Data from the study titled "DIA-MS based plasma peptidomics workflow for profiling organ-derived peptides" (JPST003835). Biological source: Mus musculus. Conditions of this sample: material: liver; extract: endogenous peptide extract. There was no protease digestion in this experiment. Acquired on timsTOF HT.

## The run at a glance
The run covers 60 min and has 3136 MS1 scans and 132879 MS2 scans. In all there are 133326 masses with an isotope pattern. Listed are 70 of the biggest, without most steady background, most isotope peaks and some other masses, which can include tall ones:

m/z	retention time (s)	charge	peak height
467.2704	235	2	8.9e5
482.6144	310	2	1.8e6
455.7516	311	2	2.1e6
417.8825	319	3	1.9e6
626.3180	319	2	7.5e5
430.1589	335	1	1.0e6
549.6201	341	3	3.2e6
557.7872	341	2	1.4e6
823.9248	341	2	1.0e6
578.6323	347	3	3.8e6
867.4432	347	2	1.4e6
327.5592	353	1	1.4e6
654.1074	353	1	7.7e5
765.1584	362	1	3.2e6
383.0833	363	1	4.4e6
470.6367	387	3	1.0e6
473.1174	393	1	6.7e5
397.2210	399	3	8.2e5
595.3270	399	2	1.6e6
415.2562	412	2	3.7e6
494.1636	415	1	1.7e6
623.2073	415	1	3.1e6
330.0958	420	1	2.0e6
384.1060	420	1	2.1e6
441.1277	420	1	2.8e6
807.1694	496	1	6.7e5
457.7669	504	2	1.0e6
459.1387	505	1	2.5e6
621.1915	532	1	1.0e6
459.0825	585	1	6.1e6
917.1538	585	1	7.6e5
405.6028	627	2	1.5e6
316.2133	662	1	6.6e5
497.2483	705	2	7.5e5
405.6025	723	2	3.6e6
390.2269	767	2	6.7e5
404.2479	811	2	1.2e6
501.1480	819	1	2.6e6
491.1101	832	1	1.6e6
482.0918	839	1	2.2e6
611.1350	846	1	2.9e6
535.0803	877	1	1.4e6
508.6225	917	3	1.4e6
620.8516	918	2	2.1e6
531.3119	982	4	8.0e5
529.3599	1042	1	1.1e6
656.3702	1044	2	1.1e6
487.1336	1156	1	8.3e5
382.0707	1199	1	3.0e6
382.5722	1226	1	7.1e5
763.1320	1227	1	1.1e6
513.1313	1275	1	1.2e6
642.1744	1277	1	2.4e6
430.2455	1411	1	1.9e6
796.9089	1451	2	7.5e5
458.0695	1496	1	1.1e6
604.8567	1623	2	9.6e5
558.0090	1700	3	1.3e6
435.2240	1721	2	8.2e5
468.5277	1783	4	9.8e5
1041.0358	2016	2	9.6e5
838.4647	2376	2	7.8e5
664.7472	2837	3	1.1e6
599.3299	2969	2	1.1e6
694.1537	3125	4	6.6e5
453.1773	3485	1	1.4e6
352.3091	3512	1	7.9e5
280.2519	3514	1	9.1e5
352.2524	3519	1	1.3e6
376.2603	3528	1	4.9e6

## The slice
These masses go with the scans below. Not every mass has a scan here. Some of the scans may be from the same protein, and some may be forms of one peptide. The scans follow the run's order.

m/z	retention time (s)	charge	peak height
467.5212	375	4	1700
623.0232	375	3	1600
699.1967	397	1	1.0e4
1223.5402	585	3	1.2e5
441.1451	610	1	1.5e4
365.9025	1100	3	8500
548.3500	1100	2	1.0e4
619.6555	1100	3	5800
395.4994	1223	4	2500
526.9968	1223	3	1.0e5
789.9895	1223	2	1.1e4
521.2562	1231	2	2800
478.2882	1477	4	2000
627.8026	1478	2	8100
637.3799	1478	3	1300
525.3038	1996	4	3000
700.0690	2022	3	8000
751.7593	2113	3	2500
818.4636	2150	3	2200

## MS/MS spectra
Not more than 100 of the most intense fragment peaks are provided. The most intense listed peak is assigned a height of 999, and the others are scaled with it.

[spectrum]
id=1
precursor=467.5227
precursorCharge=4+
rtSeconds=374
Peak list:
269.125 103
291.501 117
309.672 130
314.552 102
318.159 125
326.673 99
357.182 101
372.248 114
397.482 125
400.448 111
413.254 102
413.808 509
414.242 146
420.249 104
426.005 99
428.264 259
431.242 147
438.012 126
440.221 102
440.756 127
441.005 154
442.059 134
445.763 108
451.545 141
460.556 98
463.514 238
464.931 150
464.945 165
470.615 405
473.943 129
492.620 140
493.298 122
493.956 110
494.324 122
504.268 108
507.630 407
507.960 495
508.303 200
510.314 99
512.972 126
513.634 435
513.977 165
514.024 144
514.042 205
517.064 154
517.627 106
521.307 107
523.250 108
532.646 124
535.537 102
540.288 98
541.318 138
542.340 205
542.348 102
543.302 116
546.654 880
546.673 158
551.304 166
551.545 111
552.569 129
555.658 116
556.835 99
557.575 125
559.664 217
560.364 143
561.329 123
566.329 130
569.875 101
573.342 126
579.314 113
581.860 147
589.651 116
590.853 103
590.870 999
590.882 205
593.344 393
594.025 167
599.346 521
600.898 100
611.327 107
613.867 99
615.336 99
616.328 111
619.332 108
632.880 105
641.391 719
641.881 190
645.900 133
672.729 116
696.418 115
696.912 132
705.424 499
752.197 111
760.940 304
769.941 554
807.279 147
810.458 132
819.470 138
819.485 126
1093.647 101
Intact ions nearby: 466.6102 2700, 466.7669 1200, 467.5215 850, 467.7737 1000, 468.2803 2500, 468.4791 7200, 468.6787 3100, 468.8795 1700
Peak labels: 590.870 = y10²⁺ | 546.654 = y14³⁺ | 641.391 = y11²⁺ | 769.941 = y13²⁺ | 599.346 = y16³⁺ | 705.424 = y12²⁺ | 513.634 = y13³⁺ | 470.615 = y12³⁺ | 760.940 = y13-H2O²⁺ | 542.340 = y9²⁺ | 581.860 = y10-H2O²⁺ | 414.242 = y7²⁺ | 819.470 = y14²⁺ | 696.912 = y12-NH3²⁺ | 810.458 = b15²⁺ | 543.302 = y4-NH3 | 696.418 = y12-H2O²⁺ | 632.880 = y11-NH3²⁺ | 440.221 = b5-H2O
ID: AGTVEQTPKKPGLRRQT
Match confidence: confident, 99%
From: Cyclin-dependent kinase inhibitor 1B (Cdkn1b, P46414)

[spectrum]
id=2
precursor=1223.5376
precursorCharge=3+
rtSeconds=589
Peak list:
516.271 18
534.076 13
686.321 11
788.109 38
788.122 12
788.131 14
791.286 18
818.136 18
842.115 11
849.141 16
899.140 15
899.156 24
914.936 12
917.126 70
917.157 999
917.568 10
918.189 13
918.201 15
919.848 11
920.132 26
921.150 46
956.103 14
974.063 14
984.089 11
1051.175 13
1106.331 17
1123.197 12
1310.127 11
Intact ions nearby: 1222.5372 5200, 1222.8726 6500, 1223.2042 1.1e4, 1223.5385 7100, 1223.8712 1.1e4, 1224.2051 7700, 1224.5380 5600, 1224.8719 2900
Peak labels: none made
ID: none found

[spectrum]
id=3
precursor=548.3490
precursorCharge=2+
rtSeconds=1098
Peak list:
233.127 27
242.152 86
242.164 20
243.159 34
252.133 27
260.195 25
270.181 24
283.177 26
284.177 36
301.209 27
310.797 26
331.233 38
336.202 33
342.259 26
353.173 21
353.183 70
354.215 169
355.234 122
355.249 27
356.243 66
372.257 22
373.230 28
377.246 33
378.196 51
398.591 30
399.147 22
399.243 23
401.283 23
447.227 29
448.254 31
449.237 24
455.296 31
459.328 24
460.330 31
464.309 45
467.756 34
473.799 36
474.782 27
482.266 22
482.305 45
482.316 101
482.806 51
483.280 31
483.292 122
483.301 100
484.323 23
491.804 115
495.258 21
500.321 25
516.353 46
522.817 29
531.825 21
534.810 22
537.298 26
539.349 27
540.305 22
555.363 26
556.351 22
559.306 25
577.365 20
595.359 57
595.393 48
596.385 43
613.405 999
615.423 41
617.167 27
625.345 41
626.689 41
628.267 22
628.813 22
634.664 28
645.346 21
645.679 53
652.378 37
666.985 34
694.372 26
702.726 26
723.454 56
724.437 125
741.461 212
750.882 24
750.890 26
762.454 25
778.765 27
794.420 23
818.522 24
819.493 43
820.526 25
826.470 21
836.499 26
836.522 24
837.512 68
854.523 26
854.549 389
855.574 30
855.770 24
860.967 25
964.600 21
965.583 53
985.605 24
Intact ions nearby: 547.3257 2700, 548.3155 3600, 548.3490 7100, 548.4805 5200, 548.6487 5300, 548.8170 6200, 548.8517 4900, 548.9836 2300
Peak labels: 613.405 = y6 | 854.549 = y8 | 741.461 = y7 | 354.215 = internal PGKA | 724.437 = y7-NH3 | 483.292 = b4 | 355.234 = b3 | 491.804 = y9²⁺ | 242.152 = b2 | 837.512 = y8-NH3 | 965.583 = y9-NH3 | 482.806 = b9²⁺ | 516.353 = y5 | 596.385 = y6-NH3 | 331.233 = y3 | 473.799 = b9-H2O²⁺ | 455.296 = a4 | 539.349 = precursor-H2O²⁺ | 836.499 = b8 | 283.177 = internal PGK | 260.195 = y2 | 459.328 = y4 | 964.600 = b9
ID: LQLQPGKAKL
Match confidence: confident, 99%
From: Sterol carrier protein 2 (Scp2, P32020)

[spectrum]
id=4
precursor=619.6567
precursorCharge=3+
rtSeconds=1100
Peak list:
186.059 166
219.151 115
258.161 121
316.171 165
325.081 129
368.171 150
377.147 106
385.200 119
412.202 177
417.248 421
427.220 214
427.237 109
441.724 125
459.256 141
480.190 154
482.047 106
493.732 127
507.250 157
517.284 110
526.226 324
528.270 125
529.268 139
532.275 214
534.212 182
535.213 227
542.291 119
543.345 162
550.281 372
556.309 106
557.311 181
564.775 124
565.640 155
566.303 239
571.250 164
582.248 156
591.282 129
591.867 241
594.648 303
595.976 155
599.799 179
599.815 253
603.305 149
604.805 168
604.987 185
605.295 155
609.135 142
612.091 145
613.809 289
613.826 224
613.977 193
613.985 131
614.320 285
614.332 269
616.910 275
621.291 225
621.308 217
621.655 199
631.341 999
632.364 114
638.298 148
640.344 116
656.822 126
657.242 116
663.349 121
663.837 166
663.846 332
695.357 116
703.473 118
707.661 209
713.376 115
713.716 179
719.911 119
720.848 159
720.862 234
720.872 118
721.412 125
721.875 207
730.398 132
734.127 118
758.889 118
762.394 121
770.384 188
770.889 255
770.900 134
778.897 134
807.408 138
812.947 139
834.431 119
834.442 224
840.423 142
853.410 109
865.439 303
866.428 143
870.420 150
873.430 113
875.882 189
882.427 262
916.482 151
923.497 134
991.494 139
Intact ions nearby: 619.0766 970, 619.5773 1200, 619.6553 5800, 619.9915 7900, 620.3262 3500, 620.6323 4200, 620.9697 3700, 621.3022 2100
Peak labels: 631.341 = y6 | 417.248 = y4 | 613.809 = b12²⁺ | 614.320 = y6-NH3 | 770.889 = b15²⁺ M+1 | 720.862 = b14²⁺ | 834.442 = b16²⁺ | 532.275 = y5 | 721.875 = y14-NH3²⁺ | 613.977 = precursor-NH3³⁺ | 770.384 = b15²⁺ | 412.202 = b9-NH3²⁺ | 604.805 = b12-H2O²⁺ | 316.171 = y6²⁺ | 605.295 = b12-NH3²⁺ | 916.482 = y8 | 840.423 = b9 | 807.408 = y16²⁺ | 778.897 = y15²⁺ | 730.398 = y7 | 663.349 = b13²⁺ | 385.200 = b8²⁺ | 640.344 = b7 | 713.376 = y7-NH3
ID: KDGPGGKEATWVVDVKNG
Match confidence: confident, 99%
From: Sterol carrier protein 2 (Scp2, P32020)

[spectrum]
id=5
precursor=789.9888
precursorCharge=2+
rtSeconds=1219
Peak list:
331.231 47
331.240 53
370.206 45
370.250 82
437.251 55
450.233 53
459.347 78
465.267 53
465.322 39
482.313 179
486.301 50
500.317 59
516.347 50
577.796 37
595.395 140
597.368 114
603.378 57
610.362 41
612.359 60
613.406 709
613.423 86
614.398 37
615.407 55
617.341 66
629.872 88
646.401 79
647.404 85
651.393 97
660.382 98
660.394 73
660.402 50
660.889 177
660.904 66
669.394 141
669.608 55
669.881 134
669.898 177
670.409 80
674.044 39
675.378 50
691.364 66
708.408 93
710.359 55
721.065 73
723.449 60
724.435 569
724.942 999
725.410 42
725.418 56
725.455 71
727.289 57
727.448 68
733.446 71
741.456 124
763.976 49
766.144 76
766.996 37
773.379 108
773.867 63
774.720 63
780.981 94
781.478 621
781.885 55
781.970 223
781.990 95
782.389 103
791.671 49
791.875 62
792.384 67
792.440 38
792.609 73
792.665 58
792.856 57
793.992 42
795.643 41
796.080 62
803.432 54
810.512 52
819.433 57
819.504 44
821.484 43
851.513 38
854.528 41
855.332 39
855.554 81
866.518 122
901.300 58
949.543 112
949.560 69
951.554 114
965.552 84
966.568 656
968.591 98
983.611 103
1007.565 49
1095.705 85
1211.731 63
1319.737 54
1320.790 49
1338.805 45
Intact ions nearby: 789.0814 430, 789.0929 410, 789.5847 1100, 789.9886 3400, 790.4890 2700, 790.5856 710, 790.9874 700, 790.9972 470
Compared with scan 3, the neutral mass is about 483.28 Da heavier. Recurring here: scan 3's y3, y5, y6 and y7. Shifted by that mass, divided by the ion's charge: that scan's b2 to 725.418 (b6 here), b4 to 966.568 (b8 here), b9²⁺ to 724.435 (b13²⁺ here).
Peak labels: 724.942 = b13²⁺ M+1 | 613.406 = y6 | 966.568 = b8 | 781.478 = precursor-NH3²⁺ | 724.435 = b13²⁺ | 660.889 = y12-NH3²⁺ | 669.898 = y12²⁺ M+1 | 669.394 = y12²⁺ | 741.456 = y7 | 597.368 = b5 | 949.543 = b8-NH3 | 651.393 = b12-H2O²⁺ | 780.981 = precursor-H2O²⁺ | 708.408 = b6-NH3 | 660.394 = b12²⁺ | 725.418 = b6 | 516.347 = y5 | 331.231 = y3 | 370.206 = internal QLQ | 821.484 = b7-NH3 | 854.528 = y8
ID: KLQNLQLQPGKAKL
Match confidence: confident, 98%
From: Sterol carrier protein 2 (Scp2, P32020)

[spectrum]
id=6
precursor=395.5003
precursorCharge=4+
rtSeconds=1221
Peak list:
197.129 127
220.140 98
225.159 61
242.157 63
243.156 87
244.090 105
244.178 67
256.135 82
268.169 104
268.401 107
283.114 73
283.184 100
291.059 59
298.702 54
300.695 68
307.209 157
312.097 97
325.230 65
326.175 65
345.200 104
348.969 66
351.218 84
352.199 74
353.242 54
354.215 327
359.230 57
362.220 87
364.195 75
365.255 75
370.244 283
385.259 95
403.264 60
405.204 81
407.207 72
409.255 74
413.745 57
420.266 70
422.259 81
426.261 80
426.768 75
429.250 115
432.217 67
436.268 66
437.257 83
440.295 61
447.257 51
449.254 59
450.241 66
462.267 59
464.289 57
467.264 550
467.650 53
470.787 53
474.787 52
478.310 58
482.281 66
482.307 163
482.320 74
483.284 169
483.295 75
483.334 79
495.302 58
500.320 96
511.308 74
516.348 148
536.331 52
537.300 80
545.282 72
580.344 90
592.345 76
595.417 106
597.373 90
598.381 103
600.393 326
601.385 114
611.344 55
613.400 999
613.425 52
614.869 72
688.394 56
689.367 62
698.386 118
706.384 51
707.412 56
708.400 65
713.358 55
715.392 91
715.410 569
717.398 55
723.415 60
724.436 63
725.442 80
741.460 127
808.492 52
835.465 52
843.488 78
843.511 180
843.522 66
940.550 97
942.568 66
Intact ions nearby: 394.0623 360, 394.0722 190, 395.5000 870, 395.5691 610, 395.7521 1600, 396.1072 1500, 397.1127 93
The same neutral mass as scan 5, in a different charge state and at about the same time. Shared peaks include scan 5's b5, b13²⁺, y5, y6 and y7.
Peak labels: 613.400 = y6 | 467.264 = b4-NH3 | 354.215 = b6-H2O²⁺ | 370.244 = b3 | 482.307 = internal PGKAK | 307.209 = y6²⁺ | 516.348 = y5 | 741.460 = y7 | 580.344 = b5-NH3 | 597.373 = b5 | 483.295 = b13³⁺ | 708.400 = b6-NH3 | 724.436 = b13²⁺ | 225.159 = b2-NH3 | 707.412 = b6-H2O | 474.787 = b8-H2O²⁺
ID: KLQNLQLQPGKAKL
Match confidence: confident, 99%
From: Sterol carrier protein 2 (Scp2, P32020)

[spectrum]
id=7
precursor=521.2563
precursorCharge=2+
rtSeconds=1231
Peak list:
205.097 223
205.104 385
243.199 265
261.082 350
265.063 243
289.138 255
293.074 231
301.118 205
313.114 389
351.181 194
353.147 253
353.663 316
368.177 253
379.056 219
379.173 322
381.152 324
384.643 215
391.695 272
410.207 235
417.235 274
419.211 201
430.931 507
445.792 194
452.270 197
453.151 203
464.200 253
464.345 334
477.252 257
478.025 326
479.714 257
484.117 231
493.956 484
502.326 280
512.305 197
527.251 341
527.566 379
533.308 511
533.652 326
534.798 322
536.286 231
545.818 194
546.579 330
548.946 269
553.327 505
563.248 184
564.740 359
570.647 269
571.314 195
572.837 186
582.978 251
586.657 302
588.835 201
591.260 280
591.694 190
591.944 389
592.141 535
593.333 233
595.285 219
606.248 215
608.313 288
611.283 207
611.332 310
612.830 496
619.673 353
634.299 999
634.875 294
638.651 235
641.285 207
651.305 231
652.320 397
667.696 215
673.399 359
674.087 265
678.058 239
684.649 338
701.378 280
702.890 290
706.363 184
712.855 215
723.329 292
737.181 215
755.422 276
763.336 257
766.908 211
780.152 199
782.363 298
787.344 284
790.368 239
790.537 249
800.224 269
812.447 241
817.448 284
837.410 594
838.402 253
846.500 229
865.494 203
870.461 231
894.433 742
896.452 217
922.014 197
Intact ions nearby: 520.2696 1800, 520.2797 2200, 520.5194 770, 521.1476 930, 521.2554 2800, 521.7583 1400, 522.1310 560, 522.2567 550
Peak labels: 894.433 = y8 | 837.410 = y7 | 652.320 = b6 | 527.251 = y4 | 723.329 = y6-NH3 | 410.207 = y7-H2O²⁺ | 205.097 = b2 | 641.285 = y5 | 419.211 = y7²⁺
ID: FGPVNHEEL
Match confidence: probable, 90%
From: Cyclin-dependent kinase inhibitor 1B (Cdkn1b, P46414)

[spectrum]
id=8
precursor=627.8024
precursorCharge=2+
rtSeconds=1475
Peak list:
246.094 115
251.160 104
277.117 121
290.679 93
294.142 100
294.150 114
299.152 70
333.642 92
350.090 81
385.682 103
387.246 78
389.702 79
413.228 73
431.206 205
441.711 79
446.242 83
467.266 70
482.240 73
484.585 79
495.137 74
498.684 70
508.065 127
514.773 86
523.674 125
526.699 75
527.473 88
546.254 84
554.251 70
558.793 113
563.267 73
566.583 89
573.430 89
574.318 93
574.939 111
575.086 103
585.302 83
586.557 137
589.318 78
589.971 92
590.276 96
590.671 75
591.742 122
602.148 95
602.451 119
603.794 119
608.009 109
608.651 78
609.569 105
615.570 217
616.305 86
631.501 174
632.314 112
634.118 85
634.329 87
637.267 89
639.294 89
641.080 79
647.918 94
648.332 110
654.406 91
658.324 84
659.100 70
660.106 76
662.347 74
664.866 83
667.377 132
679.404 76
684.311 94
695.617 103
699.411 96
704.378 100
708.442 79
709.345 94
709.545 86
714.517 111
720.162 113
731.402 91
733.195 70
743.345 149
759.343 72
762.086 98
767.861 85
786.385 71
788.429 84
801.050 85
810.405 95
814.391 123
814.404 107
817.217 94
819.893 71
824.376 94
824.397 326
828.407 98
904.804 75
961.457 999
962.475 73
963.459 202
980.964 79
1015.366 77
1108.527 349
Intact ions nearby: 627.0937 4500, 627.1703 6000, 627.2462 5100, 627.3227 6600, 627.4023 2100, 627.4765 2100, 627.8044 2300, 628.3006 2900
Peak labels: 961.457 = b9 | 1108.527 = b10 | 824.397 = y7 | 431.206 = b4 | 743.345 = b7 | 814.391 = b8 | 277.117 = y2-NH3 | 294.142 = y2 | 590.276 = y10-H2O²⁺ | 639.294 = b6-NH3 | 546.254 = b10-NH3²⁺ | 299.152 = b3-H2O
ID: GKMNPQSAFFQ
Match confidence: confident, 99%
From: Sterol carrier protein 2 (Scp2, P32020)

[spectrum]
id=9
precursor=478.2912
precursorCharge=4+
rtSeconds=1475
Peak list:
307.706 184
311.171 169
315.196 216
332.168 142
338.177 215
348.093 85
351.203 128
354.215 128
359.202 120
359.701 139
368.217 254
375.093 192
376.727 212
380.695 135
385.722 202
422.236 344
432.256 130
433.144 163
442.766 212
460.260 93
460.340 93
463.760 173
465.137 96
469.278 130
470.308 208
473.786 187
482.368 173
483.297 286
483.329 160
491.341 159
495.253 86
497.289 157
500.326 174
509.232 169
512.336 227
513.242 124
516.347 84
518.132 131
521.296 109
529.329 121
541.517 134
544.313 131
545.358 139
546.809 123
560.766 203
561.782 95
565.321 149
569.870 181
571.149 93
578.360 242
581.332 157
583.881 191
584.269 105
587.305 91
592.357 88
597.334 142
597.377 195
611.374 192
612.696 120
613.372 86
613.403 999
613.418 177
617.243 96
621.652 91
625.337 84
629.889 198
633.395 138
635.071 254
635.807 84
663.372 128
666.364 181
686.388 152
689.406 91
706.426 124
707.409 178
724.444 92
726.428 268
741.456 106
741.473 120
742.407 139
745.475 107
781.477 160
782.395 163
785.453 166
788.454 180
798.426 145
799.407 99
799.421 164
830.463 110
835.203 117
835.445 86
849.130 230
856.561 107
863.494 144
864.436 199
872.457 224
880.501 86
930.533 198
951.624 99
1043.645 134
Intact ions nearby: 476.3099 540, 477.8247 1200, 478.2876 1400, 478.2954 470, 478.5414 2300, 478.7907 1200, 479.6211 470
Relative to scan 6, the neutral mass is about 331.16 Da heavier. Shared peaks include that scan's y5, y6 and y7.
Peak labels: 613.403 = y6 | 483.297 = y9-NH3²⁺ | 473.786 = precursor-H2O⁴⁺ | 781.477 = y14-NH3²⁺ | 798.426 = b7-NH3 | 863.494 = y15²⁺ | 332.168 = b3 | 432.256 = y15⁴⁺ | 351.203 = b6²⁺ | 741.456 = y7 | 460.260 = b4 | 724.444 = y7-NH3 | 516.347 = y5
ID: LAM(+15.99)KLQNLQLQPGKAKL
Match confidence: probable, 90%
From: Sterol carrier protein 2 (Scp2, P32020)

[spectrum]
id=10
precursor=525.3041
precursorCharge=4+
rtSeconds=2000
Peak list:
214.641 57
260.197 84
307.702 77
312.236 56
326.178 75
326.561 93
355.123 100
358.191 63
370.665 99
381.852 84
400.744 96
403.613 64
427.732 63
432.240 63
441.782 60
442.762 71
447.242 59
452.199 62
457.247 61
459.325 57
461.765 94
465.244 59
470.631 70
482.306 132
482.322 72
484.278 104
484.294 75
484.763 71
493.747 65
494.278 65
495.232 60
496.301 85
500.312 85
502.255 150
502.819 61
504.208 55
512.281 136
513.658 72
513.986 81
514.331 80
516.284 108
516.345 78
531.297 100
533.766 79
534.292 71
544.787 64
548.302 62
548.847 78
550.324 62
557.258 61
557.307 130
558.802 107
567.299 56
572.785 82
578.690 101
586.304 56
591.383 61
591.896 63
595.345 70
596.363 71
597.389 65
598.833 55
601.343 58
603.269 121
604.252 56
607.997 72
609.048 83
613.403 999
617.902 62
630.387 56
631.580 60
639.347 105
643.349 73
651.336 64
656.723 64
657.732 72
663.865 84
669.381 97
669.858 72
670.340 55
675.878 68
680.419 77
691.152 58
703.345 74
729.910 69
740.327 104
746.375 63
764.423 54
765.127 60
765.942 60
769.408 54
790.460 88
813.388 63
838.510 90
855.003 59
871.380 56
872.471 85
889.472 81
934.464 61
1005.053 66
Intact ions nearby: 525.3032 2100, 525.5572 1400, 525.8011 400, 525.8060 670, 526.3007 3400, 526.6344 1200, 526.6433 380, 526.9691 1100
Against scan 6, this peptide measures about 519.22 Da heavier. Shared peaks include scan 6's y5 and y6. Moved by the same mass: that scan's b3 to 889.472 (b8 here).
Peak labels: 613.403 = y6 | 502.255 = b9²⁺ | 482.306 = internal PGKAK | 558.802 = b10²⁺ | 260.197 = y2 | 889.472 = b8 | 516.345 = y5 | 484.294 = y13³⁺ | 493.747 = b9-NH3²⁺ | 855.003 = y15-NH3²⁺ | 459.325 = y4
ID: MGLAM(+15.99)KLQNLQLQPGKAKL
Match confidence: likely, 75%
Could also be: M(+15.99)GLAMKLQNLQLQPGKAKL (unlikely, 15%)
These differ only in where the modification sits.
From: Sterol carrier protein 2 (Scp2, P32020)

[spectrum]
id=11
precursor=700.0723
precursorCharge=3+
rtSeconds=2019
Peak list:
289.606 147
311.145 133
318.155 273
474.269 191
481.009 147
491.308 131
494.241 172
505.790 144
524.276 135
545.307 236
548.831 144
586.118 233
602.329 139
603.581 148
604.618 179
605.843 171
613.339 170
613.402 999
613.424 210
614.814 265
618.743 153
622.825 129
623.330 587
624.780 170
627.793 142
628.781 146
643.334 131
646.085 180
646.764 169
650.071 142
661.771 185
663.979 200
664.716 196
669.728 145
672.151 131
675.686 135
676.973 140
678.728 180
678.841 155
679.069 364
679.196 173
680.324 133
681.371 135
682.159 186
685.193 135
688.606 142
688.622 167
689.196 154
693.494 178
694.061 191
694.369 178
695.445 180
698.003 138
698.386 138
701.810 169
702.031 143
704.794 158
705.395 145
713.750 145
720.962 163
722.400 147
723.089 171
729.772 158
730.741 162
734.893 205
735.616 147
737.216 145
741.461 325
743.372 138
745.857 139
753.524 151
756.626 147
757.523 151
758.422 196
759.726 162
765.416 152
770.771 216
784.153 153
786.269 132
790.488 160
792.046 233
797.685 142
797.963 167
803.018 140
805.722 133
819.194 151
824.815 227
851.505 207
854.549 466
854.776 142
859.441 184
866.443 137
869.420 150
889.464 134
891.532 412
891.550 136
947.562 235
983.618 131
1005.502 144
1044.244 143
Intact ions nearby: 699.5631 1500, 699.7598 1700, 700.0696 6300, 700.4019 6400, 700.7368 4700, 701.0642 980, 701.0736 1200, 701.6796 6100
Peak labels: 613.402 = y6 | 854.549 = y8 | 741.461 = y7 | 947.562 = y17²⁺ | 734.893 = b13-NH3²⁺ | 694.061 = precursor-H2O³⁺ | 889.464 = b8 | 622.825 = b11²⁺
ID: M(+15.99)GLAMKLQNLQLQPGKAKL
Match confidence: possible, 50%
Could also be: MGLAM(+15.99)KLQNLQLQPGKAKL (possible, 40%)
These differ only in where the modification sits.
From: Sterol carrier protein 2 (Scp2, P32020)

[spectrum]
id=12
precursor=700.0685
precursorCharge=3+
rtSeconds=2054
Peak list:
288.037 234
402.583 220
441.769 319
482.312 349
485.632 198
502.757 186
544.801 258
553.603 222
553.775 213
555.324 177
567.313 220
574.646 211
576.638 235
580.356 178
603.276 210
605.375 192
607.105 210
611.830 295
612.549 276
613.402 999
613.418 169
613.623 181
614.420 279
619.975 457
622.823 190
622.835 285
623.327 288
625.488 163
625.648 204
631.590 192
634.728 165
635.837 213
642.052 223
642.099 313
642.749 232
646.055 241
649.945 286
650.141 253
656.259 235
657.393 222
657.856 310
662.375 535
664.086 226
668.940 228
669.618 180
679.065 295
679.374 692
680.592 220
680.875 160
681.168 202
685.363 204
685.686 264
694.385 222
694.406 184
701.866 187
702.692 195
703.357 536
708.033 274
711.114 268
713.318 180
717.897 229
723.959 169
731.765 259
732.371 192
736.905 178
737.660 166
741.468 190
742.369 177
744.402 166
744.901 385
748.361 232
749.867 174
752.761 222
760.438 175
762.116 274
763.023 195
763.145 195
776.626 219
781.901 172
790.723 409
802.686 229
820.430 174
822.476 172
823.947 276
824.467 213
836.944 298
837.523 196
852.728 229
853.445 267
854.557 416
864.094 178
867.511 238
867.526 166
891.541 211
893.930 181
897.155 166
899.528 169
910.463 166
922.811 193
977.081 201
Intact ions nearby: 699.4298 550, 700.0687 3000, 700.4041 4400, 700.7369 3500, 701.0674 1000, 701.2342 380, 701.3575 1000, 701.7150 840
Against scan 3, this peptide measures about 1002.50 Da heavier. Recurring here: that scan's y6, y7 and y8.
Peak labels: 613.402 = y6 | 679.374 = b12²⁺ | 854.557 = y8 | 623.327 = b11²⁺ M+1 | 694.385 = precursor-NH3³⁺ | 837.523 = y8-NH3 | 605.375 = y11²⁺ | 622.823 = b11²⁺ | 741.468 = y7 | 820.430 = b15²⁺
ID: MGLAM(+15.99)KLQNLQLQPGKAKL
Match confidence: likely, 65%
Could also be: M(+15.99)GLAMKLQNLQLQPGKAKL (unlikely, 25%)
These differ only in where the modification sits.
From: Sterol carrier protein 2 (Scp2, P32020)

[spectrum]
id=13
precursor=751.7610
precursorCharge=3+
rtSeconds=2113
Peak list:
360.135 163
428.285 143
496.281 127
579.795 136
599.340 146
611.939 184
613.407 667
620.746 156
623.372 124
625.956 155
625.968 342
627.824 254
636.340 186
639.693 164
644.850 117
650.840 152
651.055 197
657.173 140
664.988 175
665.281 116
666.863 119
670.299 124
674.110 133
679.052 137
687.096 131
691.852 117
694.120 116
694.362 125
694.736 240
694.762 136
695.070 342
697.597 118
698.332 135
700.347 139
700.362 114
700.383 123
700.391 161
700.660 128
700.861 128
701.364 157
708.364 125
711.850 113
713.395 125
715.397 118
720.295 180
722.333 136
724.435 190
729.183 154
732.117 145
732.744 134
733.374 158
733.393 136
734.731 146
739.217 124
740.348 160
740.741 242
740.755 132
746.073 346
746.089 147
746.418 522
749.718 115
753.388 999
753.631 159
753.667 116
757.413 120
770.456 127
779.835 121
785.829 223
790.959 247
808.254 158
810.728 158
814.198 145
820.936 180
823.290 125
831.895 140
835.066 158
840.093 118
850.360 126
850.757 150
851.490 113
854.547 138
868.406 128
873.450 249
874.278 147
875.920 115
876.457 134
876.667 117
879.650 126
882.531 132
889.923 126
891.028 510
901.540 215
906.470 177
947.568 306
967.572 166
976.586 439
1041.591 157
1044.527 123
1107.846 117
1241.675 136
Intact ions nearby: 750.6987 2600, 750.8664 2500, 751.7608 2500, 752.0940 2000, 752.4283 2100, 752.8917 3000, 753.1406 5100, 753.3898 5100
Peak labels: 613.407 = y6 | 891.028 = y16²⁺ | 695.070 = y19³⁺ M+1 | 947.568 = y17²⁺ | 627.824 = b12-NH3²⁺ | 694.736 = y19³⁺ | 651.055 = y18³⁺ | 724.435 = y7-NH3 | 636.340 = b12²⁺ | 820.936 = b15²⁺ | 967.572 = y18-NH3²⁺ | 360.135 = b4 | 1041.591 = y19²⁺ | 746.089 = precursor-NH3³⁺ | 854.547 = y8 | 579.795 = b11²⁺ | 1044.527 = b10 | 691.852 = b13-NH3²⁺ | 700.362 = b13²⁺
ID: GNMGLAMKLQNLQLQPGKAKL
Match confidence: probable, 90%
From: Sterol carrier protein 2 (Scp2, P32020)

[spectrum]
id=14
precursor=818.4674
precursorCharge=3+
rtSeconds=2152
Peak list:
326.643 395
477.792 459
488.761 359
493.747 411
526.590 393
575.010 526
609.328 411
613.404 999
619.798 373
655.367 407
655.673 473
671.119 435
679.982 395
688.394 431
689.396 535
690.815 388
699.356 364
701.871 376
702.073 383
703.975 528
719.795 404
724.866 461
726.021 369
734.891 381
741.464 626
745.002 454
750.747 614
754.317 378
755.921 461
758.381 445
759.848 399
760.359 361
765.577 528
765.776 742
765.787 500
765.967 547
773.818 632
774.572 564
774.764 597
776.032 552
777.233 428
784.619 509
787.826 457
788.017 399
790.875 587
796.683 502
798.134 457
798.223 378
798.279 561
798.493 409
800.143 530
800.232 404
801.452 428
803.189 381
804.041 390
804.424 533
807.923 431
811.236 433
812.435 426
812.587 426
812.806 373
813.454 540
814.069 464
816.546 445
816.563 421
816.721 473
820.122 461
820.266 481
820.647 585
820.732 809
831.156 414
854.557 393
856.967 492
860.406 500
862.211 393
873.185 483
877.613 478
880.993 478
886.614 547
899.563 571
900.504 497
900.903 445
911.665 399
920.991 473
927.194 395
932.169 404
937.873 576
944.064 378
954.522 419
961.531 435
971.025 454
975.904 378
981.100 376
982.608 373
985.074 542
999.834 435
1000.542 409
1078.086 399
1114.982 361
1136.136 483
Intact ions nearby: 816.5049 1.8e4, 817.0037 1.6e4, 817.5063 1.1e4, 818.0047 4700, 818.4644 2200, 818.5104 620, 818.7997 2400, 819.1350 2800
Peak labels: 613.404 = y6 | 741.464 = y7 | 856.967 = b16²⁺ | 920.991 = b17²⁺ | 493.747 = b10-NH3²⁺ | 854.557 = y8 | 982.608 = y9
ID: IAGNM(+15.99)GLAMKLQNLQLQPGKAKL
Match confidence: possible, 40%
Could also be: IAGNMGLAM(+15.99)KLQNLQLQPGKAKL (unlikely, 20%); other (possible, 40%)
These differ only in where the modification sits.
From: Sterol carrier protein 2 (Scp2, P32020), if the peptide is right

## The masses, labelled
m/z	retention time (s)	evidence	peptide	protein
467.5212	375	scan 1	AGTVEQTPKKPGLRRQT	Cdkn1b
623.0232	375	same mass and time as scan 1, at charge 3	AGTVEQTPKKPGLRRQT	Cdkn1b
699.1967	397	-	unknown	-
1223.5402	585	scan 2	unknown	-
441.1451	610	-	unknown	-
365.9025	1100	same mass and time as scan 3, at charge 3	LQLQPGKAKL	Scp2
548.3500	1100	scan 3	LQLQPGKAKL	Scp2
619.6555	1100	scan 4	KDGPGGKEATWVVDVKNG	Scp2
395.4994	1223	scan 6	KLQNLQLQPGKAKL	Scp2
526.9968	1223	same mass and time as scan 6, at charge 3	KLQNLQLQPGKAKL	Scp2
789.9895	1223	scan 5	KLQNLQLQPGKAKL	Scp2
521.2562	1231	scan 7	FGPVNHEEL	Cdkn1b
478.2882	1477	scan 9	LAM(+15.99)KLQNLQLQPGKAKL	Scp2
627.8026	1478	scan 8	GKMNPQSAFFQ	Scp2
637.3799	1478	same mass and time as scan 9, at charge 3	LAM(+15.99)KLQNLQLQPGKAKL	Scp2
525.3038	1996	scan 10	MGLAM(+15.99)KLQNLQLQPGKAKL (site uncertain)	Scp2
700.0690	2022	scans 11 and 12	MGLAM(+15.99)KLQNLQLQPGKAKL (site uncertain)	Scp2
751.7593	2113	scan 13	GNMGLAMKLQNLQLQPGKAKL	Scp2
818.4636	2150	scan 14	IAGNM(+15.99)GLAMKLQNLQLQPGKAKL (only a guess)	Scp2, if the peptide is right

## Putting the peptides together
- Scans 1 and 7: 2 peptides of Cyclin-dependent kinase inhibitor 1B (Cdkn1b, P46414). These scans cover residues 33-41 and 181-197 of its 197 residues.
- Scans 3, 4, 5, 6, 8, 9, 10, 11, 12 and 13: 7 peptides of Sterol carrier protein 2 (Scp2, P32020). These scans cover residues 464-481, 510-520 and 527-547 of its 547 residues. Scan 14 may belong here too.